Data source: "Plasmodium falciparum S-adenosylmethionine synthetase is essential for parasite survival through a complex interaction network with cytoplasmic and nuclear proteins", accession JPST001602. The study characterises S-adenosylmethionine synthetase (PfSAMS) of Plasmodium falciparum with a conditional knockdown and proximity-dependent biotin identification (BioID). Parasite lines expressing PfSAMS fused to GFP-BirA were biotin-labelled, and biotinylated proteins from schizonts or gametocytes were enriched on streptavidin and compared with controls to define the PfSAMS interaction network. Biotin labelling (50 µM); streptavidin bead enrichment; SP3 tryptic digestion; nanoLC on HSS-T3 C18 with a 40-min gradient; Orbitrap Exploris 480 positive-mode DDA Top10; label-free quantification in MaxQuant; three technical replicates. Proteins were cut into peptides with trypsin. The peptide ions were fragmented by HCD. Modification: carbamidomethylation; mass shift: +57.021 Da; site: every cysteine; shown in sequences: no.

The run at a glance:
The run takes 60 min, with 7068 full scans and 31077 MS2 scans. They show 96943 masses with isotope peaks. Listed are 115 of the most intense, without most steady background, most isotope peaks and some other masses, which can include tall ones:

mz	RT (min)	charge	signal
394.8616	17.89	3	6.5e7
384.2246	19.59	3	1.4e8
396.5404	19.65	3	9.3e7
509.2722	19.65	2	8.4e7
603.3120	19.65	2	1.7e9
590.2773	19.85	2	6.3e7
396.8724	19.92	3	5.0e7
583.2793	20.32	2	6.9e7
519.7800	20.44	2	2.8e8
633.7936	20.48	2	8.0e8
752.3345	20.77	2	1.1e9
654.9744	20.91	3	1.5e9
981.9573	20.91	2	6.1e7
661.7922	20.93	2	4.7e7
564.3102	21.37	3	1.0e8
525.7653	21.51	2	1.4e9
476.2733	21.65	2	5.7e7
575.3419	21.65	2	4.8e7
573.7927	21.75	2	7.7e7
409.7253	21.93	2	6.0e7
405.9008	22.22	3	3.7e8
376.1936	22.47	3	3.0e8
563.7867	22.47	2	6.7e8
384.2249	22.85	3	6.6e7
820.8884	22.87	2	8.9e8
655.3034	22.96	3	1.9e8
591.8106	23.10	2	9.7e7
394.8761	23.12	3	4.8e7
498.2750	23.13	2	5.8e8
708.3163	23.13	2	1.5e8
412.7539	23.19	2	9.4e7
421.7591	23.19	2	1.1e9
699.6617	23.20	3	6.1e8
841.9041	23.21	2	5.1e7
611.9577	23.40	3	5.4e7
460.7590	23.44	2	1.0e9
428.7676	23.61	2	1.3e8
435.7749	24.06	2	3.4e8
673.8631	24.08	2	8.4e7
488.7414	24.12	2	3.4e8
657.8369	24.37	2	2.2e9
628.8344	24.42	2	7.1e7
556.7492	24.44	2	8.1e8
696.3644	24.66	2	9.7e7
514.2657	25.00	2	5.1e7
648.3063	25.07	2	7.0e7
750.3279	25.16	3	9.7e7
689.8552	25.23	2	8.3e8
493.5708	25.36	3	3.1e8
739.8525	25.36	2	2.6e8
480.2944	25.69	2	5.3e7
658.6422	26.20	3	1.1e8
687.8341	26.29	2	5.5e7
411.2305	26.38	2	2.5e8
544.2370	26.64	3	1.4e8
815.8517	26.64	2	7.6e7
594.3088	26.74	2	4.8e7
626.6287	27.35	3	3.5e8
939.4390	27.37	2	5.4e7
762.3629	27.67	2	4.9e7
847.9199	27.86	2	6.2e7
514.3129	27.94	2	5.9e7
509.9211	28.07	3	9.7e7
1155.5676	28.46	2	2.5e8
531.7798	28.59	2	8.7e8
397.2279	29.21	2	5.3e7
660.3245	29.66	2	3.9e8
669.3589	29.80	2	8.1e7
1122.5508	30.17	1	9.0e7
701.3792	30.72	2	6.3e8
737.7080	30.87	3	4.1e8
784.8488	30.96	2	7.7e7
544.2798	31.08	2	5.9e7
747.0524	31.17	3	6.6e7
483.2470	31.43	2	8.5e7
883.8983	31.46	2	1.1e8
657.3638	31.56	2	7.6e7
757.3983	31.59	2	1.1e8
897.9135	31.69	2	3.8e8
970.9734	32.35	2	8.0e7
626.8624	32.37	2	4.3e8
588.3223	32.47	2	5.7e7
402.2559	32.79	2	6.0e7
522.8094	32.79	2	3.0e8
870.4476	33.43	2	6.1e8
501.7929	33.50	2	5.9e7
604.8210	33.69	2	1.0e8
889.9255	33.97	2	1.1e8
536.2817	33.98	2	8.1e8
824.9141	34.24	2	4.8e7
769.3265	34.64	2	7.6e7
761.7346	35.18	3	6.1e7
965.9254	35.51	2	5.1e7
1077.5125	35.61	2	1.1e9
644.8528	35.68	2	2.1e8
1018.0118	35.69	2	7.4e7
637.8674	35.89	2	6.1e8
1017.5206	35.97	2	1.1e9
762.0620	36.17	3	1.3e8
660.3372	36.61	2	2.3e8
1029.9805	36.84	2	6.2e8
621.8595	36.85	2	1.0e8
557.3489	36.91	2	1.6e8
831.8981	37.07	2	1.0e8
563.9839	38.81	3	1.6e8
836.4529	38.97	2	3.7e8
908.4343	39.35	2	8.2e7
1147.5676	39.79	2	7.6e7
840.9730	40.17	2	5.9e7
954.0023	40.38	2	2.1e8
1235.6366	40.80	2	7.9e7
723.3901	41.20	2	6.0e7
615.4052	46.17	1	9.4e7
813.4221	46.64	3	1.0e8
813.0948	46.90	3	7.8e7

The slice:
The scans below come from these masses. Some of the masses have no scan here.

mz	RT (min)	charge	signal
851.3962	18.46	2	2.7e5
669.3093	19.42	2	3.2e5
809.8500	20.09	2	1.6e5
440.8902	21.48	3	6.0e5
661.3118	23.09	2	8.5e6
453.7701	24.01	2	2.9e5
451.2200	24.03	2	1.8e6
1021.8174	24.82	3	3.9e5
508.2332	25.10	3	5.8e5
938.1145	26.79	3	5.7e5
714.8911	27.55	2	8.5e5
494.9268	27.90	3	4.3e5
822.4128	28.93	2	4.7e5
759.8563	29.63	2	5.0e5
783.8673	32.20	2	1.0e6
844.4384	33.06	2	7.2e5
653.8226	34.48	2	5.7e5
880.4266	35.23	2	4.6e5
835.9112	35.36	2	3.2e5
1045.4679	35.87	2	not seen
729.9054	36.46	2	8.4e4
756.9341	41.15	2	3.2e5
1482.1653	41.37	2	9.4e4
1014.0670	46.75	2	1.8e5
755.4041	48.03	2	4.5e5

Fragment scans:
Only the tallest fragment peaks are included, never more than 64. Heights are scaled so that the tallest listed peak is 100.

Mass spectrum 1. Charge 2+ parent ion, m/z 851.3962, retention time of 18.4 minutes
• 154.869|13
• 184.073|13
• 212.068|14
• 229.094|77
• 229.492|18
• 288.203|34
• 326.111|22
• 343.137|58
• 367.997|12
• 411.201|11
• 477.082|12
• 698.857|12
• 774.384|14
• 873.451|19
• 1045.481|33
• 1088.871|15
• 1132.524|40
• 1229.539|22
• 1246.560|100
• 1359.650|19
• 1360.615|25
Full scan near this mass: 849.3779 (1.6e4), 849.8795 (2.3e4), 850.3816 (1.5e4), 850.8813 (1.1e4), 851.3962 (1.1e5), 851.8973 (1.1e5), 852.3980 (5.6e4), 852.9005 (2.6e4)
Labelled peaks: y(2) +IR 288.20, y(6) 774.38, y(7) +V 873.45, y(10) +SGD 1132.52, y(11) +N 1246.56, y(12) +I 1359.65, b(2) +NN 229.09, b(3) +N 343.14, y(11)-NH3 1229.54, b(2)-NH3 212.07, b(3)-NH3 326.11
Top hit: NNNINSGDVEQNDIR
Match confidence: 0.99
Other contenders: -

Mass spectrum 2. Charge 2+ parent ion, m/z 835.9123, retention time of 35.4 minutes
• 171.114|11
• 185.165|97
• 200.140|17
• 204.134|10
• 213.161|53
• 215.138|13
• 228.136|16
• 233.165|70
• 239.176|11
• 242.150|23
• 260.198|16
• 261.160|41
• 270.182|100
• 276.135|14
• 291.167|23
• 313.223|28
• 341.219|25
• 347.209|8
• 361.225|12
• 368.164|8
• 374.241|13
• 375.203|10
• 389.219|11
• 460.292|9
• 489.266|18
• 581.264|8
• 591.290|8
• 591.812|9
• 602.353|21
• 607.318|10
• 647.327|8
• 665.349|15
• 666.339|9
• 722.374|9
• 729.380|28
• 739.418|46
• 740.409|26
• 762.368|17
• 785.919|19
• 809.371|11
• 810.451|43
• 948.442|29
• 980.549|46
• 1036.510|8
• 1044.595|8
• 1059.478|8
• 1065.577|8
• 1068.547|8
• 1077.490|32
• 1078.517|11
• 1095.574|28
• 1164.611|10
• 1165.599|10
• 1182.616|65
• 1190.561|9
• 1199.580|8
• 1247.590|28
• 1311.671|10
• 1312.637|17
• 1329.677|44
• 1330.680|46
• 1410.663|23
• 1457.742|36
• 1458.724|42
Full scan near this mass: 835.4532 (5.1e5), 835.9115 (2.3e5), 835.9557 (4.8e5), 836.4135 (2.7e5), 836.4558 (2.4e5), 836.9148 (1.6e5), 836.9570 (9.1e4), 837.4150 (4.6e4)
Labelled peaks: y(2) +GK 204.13, y(3) +S 291.17, y(6) +NEI 647.33, y(7) +D 762.37, y(8) +W 948.44, y(9) +E 1077.49, y(10) +I 1190.56, y(11) +G 1247.59, y(12) +Y 1410.66, b(2) +IF 261.16, y(9)-H2O 1059.48, a(2) 233.17, FYG internal 368.16
Top hit: IFYGIEWDNEISGK
Match confidence: 0.99
Other contenders: -

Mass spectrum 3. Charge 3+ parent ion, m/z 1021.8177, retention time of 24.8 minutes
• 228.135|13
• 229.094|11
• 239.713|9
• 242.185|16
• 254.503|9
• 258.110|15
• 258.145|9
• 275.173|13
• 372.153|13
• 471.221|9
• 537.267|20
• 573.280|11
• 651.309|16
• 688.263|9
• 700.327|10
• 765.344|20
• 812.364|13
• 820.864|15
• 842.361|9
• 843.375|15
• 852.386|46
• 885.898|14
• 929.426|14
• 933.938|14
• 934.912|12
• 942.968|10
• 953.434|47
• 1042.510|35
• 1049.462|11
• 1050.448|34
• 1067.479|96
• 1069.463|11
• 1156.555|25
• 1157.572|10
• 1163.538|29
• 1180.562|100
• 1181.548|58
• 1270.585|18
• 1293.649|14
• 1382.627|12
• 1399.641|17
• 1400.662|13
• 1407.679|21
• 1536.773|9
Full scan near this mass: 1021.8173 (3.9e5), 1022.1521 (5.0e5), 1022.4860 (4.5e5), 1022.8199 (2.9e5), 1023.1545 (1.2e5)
Labelled peaks: y(2) +QK 275.17, y(4) +DF 537.27, y(5) +N 651.31, y(6) +N 765.34, y(7) +S 852.39, y(8) +T 953.43, y(9) +N 1067.48, y(10) +L 1180.56, y(11) +I 1293.65, y(12) +N 1407.68, b(2) +LK 242.19, b(5) +SED 573.28, b(8) +QNN 929.43, b(9) +I 1042.51, b(10) +N 1156.56, b(11) +N 1270.59, b(12) +E 1399.64, b(12)++ 700.33, b(15)++ +QEN 885.90, y(2)-NH3 258.15, y(9)-H2O 1049.46, y(9)-NH3 1050.45, y(10)-NH3 1163.54, b(12)-NH3 1382.63, b(16)-NH3++ 933.94, NI internal 228.14, NN internal 229.09, EQ internal 258.11, NEQ internal 372.15, INNE internal 471.22
Top hit: LKSEDQNNINNEQENILNTSNNDFQK
Match confidence: 0.99
Other contenders: -

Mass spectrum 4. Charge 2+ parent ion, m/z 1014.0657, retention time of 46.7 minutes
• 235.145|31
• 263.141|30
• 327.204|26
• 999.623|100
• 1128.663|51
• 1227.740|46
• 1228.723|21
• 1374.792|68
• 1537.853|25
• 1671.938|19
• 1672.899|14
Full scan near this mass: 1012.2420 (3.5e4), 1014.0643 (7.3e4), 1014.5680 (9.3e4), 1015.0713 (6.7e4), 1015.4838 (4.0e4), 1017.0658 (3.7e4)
Labelled peaks: y(9) 999.62, y(10) +E 1128.66, y(11) +V 1227.74, y(12) +F 1374.79, y(13) +Y 1537.85, b(2) +YV 263.14, a(2) 235.15, VLN internal 327.20
Top hit: YVLNYFVEPSLITIVTR
Match confidence: 0.90
Other contenders: -

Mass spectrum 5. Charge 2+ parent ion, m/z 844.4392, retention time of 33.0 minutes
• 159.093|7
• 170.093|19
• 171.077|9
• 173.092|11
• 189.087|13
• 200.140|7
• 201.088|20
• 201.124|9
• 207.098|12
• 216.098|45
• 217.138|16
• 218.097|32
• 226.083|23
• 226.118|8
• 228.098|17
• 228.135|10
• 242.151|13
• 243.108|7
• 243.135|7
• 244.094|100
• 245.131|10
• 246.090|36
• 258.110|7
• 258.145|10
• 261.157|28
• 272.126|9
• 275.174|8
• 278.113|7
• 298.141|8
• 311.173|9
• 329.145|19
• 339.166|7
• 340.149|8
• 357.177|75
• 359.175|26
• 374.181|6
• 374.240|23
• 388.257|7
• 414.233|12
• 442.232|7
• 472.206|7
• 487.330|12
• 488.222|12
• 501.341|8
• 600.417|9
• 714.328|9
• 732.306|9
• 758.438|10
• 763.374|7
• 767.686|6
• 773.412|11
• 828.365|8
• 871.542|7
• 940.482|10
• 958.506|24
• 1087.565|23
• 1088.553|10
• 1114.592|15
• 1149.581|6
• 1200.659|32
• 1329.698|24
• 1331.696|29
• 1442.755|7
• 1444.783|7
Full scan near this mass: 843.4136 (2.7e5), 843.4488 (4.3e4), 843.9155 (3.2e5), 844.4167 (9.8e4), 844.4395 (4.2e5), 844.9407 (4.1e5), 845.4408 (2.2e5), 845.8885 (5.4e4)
Labelled peaks: y(2) +NK 261.16, y(3) +I 374.24, y(4) +I 487.33, y(5) +L 600.42, y(8) +END 958.51, y(9) +E 1087.57, y(10) +L 1200.66, y(11) +M 1331.70, y(12) +I 1444.78, b(2) +NE 244.09, b(3) +I 357.18, b(4) +M 488.22, b(2)-H2O 226.08, b(3)-H2O 339.17, b(3)-NH3 340.15, a(2) 216.10, IN-CO internal 200.14, IM-CO internal 217.14, IN internal 228.14, EI internal 243.14, IM internal 245.13, ENDL internal 472.21
Top hit: NEIMLEENDLIINK
Match confidence: 0.99
Other contenders: -

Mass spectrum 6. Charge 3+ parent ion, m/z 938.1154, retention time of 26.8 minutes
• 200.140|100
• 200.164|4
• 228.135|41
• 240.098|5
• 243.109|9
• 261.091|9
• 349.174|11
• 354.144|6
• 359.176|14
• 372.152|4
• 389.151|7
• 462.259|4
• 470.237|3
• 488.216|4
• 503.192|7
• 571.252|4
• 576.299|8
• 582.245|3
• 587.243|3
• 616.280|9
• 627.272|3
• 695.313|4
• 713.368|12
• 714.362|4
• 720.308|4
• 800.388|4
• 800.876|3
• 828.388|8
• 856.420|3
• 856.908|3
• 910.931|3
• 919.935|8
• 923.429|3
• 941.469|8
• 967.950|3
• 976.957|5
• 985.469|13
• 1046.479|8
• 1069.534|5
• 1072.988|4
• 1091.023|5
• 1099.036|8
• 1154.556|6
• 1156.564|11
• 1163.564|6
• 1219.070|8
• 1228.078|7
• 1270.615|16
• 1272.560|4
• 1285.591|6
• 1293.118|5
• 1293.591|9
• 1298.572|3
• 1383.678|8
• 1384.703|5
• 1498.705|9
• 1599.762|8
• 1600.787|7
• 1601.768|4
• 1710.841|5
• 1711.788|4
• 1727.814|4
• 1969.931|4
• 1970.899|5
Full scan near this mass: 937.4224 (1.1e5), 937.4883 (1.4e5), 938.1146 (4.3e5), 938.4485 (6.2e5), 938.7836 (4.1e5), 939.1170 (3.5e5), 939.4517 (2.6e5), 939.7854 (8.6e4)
Labelled peaks: y(3) +SDK 349.17, y(4) +I 462.26, y(5) +N 576.30, y(6) +H 713.37, y(7) +D 828.39, y(8) +L 941.47, y(9) +Q 1069.53, y(10) +S 1156.56, y(11) +N 1270.62, y(12) +I 1383.68, y(13) +D 1498.71, y(14) +T 1599.76, y(14)++ 800.39, y(15) +Q 1727.81, y(17) +NQ 1969.93, y(17)++ 985.47, y(19)++ +NI 1099.04, y(22)++ +MEQ 1293.12, b(2) +NI 228.14, b(3) +M 359.18, b(4) +E 488.22, b(5) +Q 616.28, y(16)-NH3++ 919.94, y(17)-NH3++ 976.96, y(20)-NH3++ 1154.56, y(21)-NH3++ 1219.07, a(2) 200.14, QN internal 243.11, ME internal 261.09, EQN-H2O internal 354.14, EQN internal 372.15, MEQ internal 389.15, QNIN internal 470.24, MEQN internal 503.19
Top hit: NIMEQNINQQTDINSQLDHNISDK
Match confidence: 0.99
Other contenders: -

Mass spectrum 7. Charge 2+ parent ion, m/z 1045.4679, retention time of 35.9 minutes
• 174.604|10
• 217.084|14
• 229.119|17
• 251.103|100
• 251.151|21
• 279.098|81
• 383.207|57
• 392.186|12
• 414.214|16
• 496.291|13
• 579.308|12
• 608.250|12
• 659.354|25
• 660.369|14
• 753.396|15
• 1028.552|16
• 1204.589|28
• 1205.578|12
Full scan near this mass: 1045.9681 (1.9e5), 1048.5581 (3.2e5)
Labelled peaks: y(3) +HIN 383.21, y(4) +I 496.29, y(5) +Y 659.35, y(10) 1204.59, b(2) +DY 279.10, b(3) +L 392.19, b(5) +DT 608.25, y(2)-NH3 229.12, a(2) 251.10, DT internal 217.08, IH internal 251.15, YIH internal 414.21
Top hit: DYLDTDYSEDTIYIHIN
Match confidence: 0.90
Other contenders: -

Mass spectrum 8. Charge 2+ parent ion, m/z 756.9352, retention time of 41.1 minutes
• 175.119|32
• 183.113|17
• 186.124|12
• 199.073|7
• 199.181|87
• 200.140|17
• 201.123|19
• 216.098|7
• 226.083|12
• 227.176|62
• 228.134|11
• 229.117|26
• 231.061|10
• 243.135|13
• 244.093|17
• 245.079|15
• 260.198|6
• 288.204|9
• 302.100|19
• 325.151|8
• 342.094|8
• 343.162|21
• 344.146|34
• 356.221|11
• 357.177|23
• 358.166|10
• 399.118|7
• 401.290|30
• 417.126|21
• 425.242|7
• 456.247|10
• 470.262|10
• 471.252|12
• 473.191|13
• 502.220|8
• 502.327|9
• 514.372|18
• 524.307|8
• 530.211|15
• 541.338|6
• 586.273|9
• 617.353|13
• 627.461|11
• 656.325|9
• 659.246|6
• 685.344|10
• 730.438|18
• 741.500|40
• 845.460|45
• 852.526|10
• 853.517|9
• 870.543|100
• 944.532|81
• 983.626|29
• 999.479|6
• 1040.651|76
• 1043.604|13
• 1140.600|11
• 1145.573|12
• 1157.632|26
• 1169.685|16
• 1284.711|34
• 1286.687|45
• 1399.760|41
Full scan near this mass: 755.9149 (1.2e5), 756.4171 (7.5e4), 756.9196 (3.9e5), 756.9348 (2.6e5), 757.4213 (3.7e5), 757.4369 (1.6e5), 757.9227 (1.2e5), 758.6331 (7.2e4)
Labelled peaks: y(2) +IK 260.20, y(4) +EL 502.33, y(5) +D 617.35, y(6) +L 730.44, y(7) +D 845.46, y(8) +V 944.53, y(9) +V 1043.60, y(10) +N 1157.63, y(11) +E 1286.69, y(12) +L 1399.76, b(2) +IL 227.18, b(3) +E 356.22, b(4) +N 470.26, a(2) 199.18, ENV-H2O internal 325.15, ENV internal 343.16, DLD internal 344.15, LEN internal 357.18, LENV internal 456.25, DLDE internal 473.19
Top hit: ILENVVDLDELIK
Match confidence: 0.99
Other contenders: -

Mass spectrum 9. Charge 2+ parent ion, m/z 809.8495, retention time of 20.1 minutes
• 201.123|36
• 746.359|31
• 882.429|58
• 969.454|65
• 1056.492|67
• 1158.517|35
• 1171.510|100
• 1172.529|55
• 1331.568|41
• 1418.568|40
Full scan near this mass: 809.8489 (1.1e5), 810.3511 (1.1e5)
Labelled peaks: y(7) 882.43, y(8) +S 969.45, y(9) +S 1056.49, y(10) +D 1171.51, y(11) +C 1331.57, y(12) +S 1418.57, b(2) +LS 201.12
Top hit: LSSCDSSTQDDYLK
Match confidence: 0.90
Other contenders: -

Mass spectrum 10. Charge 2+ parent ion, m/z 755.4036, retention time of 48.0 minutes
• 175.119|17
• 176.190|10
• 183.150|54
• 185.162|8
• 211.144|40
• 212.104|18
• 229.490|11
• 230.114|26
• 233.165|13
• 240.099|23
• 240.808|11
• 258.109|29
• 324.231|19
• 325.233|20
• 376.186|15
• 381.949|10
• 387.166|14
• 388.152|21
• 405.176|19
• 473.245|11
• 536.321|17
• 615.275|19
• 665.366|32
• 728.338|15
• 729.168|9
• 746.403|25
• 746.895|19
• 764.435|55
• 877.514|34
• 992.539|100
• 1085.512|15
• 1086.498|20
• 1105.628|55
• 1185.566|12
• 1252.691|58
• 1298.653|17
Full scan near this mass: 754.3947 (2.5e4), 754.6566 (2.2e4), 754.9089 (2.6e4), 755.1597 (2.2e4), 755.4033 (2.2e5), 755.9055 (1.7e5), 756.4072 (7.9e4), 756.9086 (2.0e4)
Labelled peaks: y(1) +R 175.12, y(4) +TIF 536.32, y(5) +E 665.37, y(6) +V 764.44, y(7) +I 877.51, y(8) +D 992.54, y(9) +I 1105.63, y(10) +F 1252.69, b(2) +QE 258.11, b(3) +F 405.18, b(2)-H2O 240.10, b(3)-H2O 387.17, b(3)-NH3 388.15, b(5)-H2O 615.28, a(2) 230.11, precursor-H2O++ 746.40, precursor-NH3++ 746.90, FID internal 376.19
Top hit: QEFIDIVETIFR
Match confidence: 0.99
Other contenders: -

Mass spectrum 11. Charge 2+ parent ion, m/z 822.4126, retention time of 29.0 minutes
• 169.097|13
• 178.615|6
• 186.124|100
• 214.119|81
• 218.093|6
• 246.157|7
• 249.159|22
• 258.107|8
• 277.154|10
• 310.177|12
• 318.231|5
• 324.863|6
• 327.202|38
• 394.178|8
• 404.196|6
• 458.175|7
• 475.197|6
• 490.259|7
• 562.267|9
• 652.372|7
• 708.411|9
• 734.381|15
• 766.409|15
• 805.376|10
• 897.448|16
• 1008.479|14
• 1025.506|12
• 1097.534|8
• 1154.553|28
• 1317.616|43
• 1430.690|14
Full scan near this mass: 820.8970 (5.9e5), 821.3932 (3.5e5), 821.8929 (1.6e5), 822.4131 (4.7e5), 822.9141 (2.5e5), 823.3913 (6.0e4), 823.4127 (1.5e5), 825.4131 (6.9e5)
Labelled peaks: y(2) +YK 310.18, y(5) +TQL 652.37, y(6) +N 766.41, y(7) +M 897.45, y(8) +Q 1025.51, y(9) +E 1154.55, y(10) +Y 1317.62, y(11) +L 1430.69, b(2) +NV 214.12, b(3) +L 327.20, b(4) +Y 490.26, y(8)-NH3 1008.48, a(2) 186.12, LY-CO internal 249.16, EQ internal 258.11, LY internal 277.15, QMNT internal 475.20
Top hit: NVLYEQMNTQLYK
Match confidence: 0.99
Other contenders: -

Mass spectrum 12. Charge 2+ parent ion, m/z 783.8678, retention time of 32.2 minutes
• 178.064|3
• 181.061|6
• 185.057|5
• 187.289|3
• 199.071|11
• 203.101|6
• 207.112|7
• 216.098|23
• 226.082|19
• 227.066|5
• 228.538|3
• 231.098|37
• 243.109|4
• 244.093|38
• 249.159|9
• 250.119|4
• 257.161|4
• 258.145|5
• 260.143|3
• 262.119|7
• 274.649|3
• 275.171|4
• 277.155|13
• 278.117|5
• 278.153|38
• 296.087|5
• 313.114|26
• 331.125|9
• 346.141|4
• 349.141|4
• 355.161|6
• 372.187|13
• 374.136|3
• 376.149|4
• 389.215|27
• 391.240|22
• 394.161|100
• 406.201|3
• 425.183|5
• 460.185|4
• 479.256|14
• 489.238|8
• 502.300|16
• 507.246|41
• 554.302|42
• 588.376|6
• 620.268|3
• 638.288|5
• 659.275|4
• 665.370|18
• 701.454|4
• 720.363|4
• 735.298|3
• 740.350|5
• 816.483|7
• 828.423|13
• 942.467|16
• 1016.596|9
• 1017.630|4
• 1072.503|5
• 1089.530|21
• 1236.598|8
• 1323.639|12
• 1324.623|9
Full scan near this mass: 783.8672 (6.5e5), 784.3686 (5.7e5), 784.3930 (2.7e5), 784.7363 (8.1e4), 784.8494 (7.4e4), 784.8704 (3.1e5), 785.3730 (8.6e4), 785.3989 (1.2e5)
Labelled peaks: y(2) +QK 275.17, y(3) +N 389.22, y(4) +I 502.30, y(5) +Y 665.37, y(6) +Y 828.42, y(7) +N 942.47, y(8) +F 1089.53, y(9) +F 1236.60, y(10) +S 1323.64, b(2) +NE 244.09, b(3) +S 331.13, y(2)-H2O 257.16, y(2)-NH3 258.15, y(3)-NH3 372.19, y(6)-NH3++ 406.20, y(8)-NH3 1072.50, b(2)-H2O 226.08, b(2)-NH3 227.07, b(3)-H2O 313.11, b(4)-H2O 460.19, a(2) 216.10, FNY internal 425.18
Top hit: NESFFNYYINQK
Match confidence: 0.99
Other contenders: -

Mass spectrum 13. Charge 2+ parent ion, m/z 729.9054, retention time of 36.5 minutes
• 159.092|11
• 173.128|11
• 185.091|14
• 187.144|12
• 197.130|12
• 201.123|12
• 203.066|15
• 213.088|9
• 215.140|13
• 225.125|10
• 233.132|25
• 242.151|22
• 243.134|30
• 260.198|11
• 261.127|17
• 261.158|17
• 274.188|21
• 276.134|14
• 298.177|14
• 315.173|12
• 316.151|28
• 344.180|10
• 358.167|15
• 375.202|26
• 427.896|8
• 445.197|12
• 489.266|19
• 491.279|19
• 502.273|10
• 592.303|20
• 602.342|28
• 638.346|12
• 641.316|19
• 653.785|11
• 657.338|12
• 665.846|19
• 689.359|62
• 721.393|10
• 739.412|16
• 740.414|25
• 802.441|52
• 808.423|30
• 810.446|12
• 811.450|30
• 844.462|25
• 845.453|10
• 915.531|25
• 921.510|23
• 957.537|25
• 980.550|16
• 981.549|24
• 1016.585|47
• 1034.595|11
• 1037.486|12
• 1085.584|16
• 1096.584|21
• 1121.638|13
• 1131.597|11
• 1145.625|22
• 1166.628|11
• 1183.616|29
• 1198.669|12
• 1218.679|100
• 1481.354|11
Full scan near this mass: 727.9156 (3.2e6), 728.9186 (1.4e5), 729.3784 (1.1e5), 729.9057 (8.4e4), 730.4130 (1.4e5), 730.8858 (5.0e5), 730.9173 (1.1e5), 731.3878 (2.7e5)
Labelled peaks: y(2) +VR 274.19, y(7) 844.46, y(8) +I 957.54, y(9) +Q 1085.58, y(10) +L 1198.67, b(2) +M[+15.9949]L 261.13, b(4) +LQ 502.27, b(2)-CH4SO 197.13, a(2) 233.13, precursor-NH3++ 721.39
Top hit: M[+15.9949]LLQILVDQDVR
Match confidence: 0.90
Other contenders: -
Likely also present: SDLETLLSNLNNK [z=2] - b(2) 203.07, y(2) 261.16, b(3) 316.15, y(3) 375.20, y(6) 689.36, y(7) 802.44, y(8) 915.53

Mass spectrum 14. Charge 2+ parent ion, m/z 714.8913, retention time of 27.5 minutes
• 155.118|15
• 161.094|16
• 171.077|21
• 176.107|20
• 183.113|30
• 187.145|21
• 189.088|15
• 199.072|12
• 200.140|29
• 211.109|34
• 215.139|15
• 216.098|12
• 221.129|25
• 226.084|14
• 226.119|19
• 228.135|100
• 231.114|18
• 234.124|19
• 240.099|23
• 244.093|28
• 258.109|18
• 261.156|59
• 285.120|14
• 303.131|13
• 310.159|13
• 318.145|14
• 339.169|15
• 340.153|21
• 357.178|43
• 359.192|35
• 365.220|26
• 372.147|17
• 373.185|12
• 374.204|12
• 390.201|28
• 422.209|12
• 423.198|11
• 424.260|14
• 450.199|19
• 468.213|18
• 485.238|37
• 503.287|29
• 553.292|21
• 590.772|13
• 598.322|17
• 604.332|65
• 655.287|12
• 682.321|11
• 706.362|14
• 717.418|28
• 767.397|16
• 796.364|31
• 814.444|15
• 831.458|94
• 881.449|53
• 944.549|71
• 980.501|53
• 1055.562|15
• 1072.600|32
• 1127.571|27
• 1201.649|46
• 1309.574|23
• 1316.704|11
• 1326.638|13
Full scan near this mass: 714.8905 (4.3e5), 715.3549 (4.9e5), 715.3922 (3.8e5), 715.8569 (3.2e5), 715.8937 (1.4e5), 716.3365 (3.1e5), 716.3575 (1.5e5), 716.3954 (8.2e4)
Labelled peaks: y(2) +NK 261.16, y(3) +E 390.20, y(4) +L 503.29, y(5) +T 604.33, y(6) +I 717.42, y(7) +N 831.46, y(8) +I 944.55, y(9) +Q 1072.60, y(10) +E 1201.65, b(2) +LN 228.14, b(3) +E 357.18, b(4) +Q 485.24, b(5) +I 598.32, y(7)-NH3 814.44, b(2)-NH3 211.11, b(3)-H2O 339.17, b(3)-NH3 340.15, b(4)-NH3 468.21, a(2) 200.14, IT-CO internal 187.15, IT internal 215.14, NE-CO internal 216.10, NE-H2O internal 226.08, EQ-H2O internal 240.10, NE internal 244.09, EQ internal 258.11
Top hit: LNEQINITLENK
Match confidence: 0.99
Other contenders: -
Likely also present: STNFVNSDTVFAK [z=2] - b(2) 189.09, b(3) 303.13, y(3) 365.22, b(4) 450.20, y(7) 767.40, y(10) 1127.57

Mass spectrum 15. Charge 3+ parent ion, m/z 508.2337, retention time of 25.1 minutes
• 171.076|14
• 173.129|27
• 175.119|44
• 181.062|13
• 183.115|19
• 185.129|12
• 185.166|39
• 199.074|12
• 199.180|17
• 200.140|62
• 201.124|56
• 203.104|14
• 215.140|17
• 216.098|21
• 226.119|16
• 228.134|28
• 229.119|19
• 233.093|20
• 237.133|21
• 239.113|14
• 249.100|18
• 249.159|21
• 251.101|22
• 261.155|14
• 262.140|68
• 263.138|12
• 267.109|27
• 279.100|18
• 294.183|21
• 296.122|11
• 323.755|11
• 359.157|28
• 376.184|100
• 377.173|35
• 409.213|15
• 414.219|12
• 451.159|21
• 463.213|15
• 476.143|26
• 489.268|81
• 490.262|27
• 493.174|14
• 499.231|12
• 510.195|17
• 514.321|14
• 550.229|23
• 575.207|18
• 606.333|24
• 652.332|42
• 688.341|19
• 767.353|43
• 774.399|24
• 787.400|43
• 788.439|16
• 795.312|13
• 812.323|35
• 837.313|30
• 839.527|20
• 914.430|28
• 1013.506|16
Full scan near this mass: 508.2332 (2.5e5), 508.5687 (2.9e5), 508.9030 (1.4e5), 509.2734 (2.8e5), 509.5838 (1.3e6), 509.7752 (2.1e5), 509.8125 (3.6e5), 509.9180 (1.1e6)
Labelled peaks: y(2) +DK 262.14, y(3) +N 376.18, y(4) +I 489.27, y(5) +Y 652.33, y(6) +D 767.35, y(7) +F 914.43, y(8) +V 1013.51, b(4) 510.20, y(3)-NH3 359.16, b(4)-NH3 493.17, a(2) 216.10, HVFD internal 499.23
Top hit: NEEHVFDYINDK
Match confidence: 0.99
Other contenders: -

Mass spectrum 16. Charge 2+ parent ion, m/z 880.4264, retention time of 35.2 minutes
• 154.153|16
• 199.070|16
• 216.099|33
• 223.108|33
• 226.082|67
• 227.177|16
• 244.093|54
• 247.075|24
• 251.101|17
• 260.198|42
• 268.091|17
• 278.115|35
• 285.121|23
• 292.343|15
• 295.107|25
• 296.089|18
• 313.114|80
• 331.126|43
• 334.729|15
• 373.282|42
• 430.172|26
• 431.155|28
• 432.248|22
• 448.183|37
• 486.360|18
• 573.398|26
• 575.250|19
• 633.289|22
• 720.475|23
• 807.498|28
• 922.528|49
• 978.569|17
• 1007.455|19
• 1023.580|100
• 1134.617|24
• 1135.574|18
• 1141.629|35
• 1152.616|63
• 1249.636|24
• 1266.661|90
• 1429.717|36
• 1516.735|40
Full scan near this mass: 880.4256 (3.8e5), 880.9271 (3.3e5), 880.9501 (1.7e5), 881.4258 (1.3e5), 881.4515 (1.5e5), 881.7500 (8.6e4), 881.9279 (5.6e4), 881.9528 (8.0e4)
Labelled peaks: y(2) +IK 260.20, y(3) +L 373.28, y(4) +L 486.36, y(5) +S 573.40, y(6) +F 720.48, y(7) +S 807.50, y(8) +D 922.53, y(9) +T 1023.58, y(10) +E 1152.62, y(11) +N 1266.66, y(12) +Y 1429.72, y(13) +S 1516.74, b(2) +EN 244.09, b(3) +S 331.13, y(10)-H2O 1134.62, y(10)-NH3 1135.57, y(11)-NH3 1249.64, b(2)-H2O 226.08, b(3)-H2O 313.11, a(2) 216.10, SY-CO internal 223.11, LL internal 227.18, SY internal 251.10, YN internal 278.12
Top hit: ENSYNETDSFSLLIK
Match confidence: 0.99
Other contenders: -

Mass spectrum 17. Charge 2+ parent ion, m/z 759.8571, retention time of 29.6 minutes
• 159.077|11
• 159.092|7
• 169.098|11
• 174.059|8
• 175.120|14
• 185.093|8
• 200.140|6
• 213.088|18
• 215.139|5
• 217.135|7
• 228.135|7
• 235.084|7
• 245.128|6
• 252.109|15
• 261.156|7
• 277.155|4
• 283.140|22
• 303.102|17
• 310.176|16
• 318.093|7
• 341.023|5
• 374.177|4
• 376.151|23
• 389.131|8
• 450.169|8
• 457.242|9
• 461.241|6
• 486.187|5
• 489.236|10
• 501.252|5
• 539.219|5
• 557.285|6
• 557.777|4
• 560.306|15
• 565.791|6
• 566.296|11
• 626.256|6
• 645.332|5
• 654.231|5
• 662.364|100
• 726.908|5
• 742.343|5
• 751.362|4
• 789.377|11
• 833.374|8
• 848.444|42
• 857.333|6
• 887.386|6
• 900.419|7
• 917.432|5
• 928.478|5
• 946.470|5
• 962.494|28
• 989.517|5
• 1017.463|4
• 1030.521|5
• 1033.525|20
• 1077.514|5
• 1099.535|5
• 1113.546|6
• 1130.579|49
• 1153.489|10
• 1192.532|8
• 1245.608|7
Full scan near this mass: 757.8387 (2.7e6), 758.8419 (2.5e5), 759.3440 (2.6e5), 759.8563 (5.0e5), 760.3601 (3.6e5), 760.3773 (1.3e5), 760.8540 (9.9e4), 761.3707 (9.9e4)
Labelled peaks: y(1) +R 175.12, y(5) 662.36, y(6) +W 848.44, y(7) +N 962.49, y(8) +A 1033.53, y(9) +P 1130.58, y(9)++ 565.79, y(10) +D 1245.61, b(2) +AS 159.08, b(4) +DD 389.13, b(5) +P 486.19, y(5)-NH3 645.33, y(9)-NH3 1113.55, y(9)-NH3++ 557.29, PA internal 169.10, DP-CO internal 185.09, NL-CO internal 200.14, DP internal 213.09, NL internal 228.14, PAN internal 283.14, SDD internal 318.09, immonium W 159.09
Top hit: ASDDPANWPYNLR
Match confidence: 0.99
Other contenders: -

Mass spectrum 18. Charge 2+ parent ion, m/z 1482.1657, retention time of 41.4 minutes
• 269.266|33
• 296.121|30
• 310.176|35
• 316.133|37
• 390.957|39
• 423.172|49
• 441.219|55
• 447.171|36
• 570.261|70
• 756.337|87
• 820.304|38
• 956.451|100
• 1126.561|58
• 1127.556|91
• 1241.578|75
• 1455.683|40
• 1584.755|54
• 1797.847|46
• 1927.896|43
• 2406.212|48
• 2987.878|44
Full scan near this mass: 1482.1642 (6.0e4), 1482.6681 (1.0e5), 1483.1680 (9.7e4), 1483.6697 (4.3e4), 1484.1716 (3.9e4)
Labelled peaks: y(2) +YK 310.18, y(3) +M 441.22, y(4) +E 570.26, y(5) +W 756.34, y(7) +SL 956.45, y(9) +GL 1126.56, y(10) +D 1241.58, y(15) 1797.85, b(3) +MYQ 423.17, b(7)-NH3 820.30, WEM internal 447.17
Top hit: MYQANDNSLEDVENVDGLSLWEMYK
Match confidence: 0.90
Other contenders: -

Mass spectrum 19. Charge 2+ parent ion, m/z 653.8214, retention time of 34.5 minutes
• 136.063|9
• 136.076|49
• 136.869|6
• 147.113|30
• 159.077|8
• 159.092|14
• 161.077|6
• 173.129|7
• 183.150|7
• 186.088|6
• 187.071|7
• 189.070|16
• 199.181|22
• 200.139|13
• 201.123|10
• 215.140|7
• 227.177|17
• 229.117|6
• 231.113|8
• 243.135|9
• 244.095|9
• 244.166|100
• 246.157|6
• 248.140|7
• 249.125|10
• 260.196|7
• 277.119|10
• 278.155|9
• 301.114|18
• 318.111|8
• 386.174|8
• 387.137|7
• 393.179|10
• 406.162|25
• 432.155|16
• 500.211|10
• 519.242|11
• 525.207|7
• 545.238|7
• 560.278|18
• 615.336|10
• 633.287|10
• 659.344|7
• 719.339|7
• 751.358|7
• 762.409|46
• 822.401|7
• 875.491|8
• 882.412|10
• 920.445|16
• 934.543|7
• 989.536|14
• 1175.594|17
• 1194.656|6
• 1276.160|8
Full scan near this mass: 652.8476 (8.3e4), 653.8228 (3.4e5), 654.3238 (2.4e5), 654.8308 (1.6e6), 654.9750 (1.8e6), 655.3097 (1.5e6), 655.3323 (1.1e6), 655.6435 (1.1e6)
Labelled peaks: y(1) +K 147.11, y(2) +P 244.17, y(5) +EEI 615.34, y(6) +F 762.41, y(7) +I 875.49, y(8) +N 989.54, y(10) +GE 1175.59, b(2) +MG 189.07, b(3) +E 318.11, b(4) +N 432.16, b(5) +I 545.24, a(2) 161.08, GEN internal 301.11, FEE internal 406.16
Top hit: MGENIFEEIPK
Match confidence: 0.99
Other contenders: -

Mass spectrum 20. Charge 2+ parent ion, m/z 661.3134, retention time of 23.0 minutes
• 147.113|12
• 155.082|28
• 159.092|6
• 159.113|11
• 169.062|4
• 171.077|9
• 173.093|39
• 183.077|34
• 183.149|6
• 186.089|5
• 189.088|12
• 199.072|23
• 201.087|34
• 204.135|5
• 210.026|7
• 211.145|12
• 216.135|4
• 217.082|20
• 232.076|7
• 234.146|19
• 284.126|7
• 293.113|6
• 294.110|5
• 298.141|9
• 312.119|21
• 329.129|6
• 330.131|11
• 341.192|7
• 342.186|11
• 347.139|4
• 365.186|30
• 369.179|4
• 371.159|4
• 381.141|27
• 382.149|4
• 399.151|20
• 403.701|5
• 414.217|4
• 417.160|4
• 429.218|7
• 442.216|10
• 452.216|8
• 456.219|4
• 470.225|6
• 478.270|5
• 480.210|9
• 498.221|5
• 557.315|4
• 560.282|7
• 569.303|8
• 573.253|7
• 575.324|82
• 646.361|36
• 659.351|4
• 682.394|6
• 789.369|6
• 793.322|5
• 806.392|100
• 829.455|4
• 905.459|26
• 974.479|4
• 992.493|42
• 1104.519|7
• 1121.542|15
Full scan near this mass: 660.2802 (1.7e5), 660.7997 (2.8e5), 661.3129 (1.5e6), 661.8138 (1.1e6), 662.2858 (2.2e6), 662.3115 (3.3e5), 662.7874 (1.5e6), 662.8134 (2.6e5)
Labelled peaks: y(1) +K 147.11, y(2) +S 234.15, y(3) +M 365.19, y(4) +I 478.27, y(5) +P 575.32, y(6) +A 646.36, y(7) +C 806.39, y(7)++ 403.70, y(8) +V 905.46, y(9) +S 992.49, y(10) +E 1121.54, b(2) +EA 201.09, b(3) +E 330.13, b(4) +S 417.16, y(2)-H2O 216.14, y(5)-H2O 557.32, y(7)-NH3 789.37, y(9)-H2O 974.48, y(10)-NH3 1104.52, b(2)-H2O 183.08, b(3)-H2O 312.12, b(4)-H2O 399.15, b(5)-H2O 498.22, a(2) 173.09, PI-CO internal 183.15, ES-CO internal 189.09, ES-H2O internal 199.07, PI internal 211.15, ES internal 217.08, CA internal 232.08, CAP internal 329.13, PIM internal 342.19, SVC internal 347.14, PIMS internal 429.22, CAPI internal 442.22
Top hit: EAESVCAPIMSK
Match confidence: 0.99
Other contenders: -

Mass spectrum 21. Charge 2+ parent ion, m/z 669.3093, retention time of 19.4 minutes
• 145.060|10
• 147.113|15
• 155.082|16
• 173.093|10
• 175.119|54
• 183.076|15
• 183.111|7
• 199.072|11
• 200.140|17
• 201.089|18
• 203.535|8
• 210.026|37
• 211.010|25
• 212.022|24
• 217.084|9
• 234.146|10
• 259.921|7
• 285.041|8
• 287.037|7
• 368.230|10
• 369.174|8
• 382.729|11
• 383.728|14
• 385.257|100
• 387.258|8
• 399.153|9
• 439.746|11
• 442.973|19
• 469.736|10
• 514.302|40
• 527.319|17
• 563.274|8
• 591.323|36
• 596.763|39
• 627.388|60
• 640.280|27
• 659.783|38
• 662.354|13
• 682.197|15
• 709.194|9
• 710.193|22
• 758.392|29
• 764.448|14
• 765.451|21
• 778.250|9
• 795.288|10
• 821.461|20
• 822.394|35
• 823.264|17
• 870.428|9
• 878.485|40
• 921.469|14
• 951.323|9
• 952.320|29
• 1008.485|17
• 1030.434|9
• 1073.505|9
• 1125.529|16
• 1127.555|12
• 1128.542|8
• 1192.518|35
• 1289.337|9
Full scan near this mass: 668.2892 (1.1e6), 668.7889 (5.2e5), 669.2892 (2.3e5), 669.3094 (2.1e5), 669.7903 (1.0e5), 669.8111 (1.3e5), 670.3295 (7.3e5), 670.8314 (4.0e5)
Against scan 20, this peptide measures about 15.99 Da heavier. The peaks in common include that scan's b(2), y(1) and y(2). Moved by the same mass: scan 20's y(5) to 591.32, y(6) to 662.35, y(7) to 822.39, y(8) to 921.47, y(9) to 1008.49.
Labelled peaks: y(1) +K 147.11, y(2) +S 234.15, y(5) +PIM[+15.9949] 591.32, y(6) +A 662.35, y(7) +C 822.39, y(8) +V 921.47, y(9) +S 1008.49, b(2) +EA 201.09, y(5)-CH4SO 527.32, y(7)-CH4SO 758.39, b(2)-H2O 183.08, b(4)-H2O 399.15, a(2) 173.09
Top hit: EAESVCAPIM[+15.9949]SK
Match confidence: 0.99
Other contenders: -

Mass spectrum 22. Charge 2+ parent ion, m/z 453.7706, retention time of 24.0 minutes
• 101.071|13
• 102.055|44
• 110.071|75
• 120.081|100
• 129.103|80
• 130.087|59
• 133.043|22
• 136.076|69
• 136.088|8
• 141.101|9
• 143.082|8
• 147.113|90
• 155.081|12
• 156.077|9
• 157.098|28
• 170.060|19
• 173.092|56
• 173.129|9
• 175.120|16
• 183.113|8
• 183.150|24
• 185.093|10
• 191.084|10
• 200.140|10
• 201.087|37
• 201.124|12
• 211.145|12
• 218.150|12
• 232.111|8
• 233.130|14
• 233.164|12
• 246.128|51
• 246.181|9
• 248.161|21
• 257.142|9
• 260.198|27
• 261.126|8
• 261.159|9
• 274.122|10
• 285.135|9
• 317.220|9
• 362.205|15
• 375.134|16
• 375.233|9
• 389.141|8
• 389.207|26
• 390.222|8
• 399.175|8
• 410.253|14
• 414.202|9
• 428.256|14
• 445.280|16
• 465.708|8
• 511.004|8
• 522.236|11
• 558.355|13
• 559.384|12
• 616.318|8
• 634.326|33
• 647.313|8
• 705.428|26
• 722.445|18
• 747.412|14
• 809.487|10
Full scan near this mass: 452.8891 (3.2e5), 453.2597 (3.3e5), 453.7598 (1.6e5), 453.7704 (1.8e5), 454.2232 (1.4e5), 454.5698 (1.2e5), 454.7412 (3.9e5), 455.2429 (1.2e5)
Labelled peaks: y(1) +K 147.11, y(2) +T 248.16, y(5) +VVL 559.38, y(6) +Y 722.45, y(7)++ +P 410.25, b(2) +SP 185.09, y(1)-H2O 129.10, y(1)-NH3 130.09, a(2) 157.10, immonium Y 136.08
Top hit: SPYVVLTK
Match confidence: 0.99
Other contenders: -

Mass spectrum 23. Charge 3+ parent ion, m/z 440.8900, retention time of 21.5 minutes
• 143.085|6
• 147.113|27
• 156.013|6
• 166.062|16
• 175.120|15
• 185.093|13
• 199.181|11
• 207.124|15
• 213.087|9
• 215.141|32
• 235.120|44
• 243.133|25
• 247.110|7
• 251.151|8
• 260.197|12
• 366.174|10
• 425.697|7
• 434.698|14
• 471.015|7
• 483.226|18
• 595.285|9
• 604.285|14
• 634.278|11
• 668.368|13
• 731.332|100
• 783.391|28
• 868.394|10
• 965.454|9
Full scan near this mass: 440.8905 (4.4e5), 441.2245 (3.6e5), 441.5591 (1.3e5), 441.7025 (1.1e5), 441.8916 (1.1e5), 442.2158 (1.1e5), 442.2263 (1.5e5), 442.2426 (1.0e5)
Labelled peaks: y(1) +R 175.12, y(5) 634.28, y(6) +P 731.33, y(6)++ 366.17, y(7) +H 868.39, y(7)++ 434.70, y(8) +P 965.45, y(8)++ 483.23, y(10)++ +EL 604.29, b(2) +IE 243.13, y(7)-H2O++ 425.70, y(10)-H2O++ 595.29, a(2) 215.14, PH-CO internal 207.12, PH internal 235.12
Top hit: IELPHPNEESR
Match confidence: 0.99
Other contenders: -

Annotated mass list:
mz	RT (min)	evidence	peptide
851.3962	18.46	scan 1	NNNINSGDVEQNDIR
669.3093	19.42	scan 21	EAESVCAPIM[+15.9949]SK
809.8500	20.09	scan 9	LSSCDSSTQDDYLK
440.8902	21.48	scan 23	IELPHPNEESR
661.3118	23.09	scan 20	EAESVCAPIMSK
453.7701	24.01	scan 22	SPYVVLTK
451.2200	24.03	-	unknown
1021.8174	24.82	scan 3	LKSEDQNNINNEQENILNTSNNDFQK
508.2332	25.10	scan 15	NEEHVFDYINDK
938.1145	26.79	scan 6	NIMEQNINQQTDINSQLDHNISDK
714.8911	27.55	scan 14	LNEQINITLENK
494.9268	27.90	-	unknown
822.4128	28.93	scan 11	NVLYEQMNTQLYK
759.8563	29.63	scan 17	ASDDPANWPYNLR
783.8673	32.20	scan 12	NESFFNYYINQK
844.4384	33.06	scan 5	NEIMLEENDLIINK
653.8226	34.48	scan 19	MGENIFEEIPK
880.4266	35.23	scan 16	ENSYNETDSFSLLIK
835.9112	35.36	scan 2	IFYGIEWDNEISGK
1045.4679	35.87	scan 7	DYLDTDYSEDTIYIHIN
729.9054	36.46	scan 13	M[+15.9949]LLQILVDQDVR
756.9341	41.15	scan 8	ILENVVDLDELIK
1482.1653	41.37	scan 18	MYQANDNSLEDVENVDGLSLWEMYK
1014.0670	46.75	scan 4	YVLNYFVEPSLITIVTR
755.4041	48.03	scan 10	QEFIDIVETIFR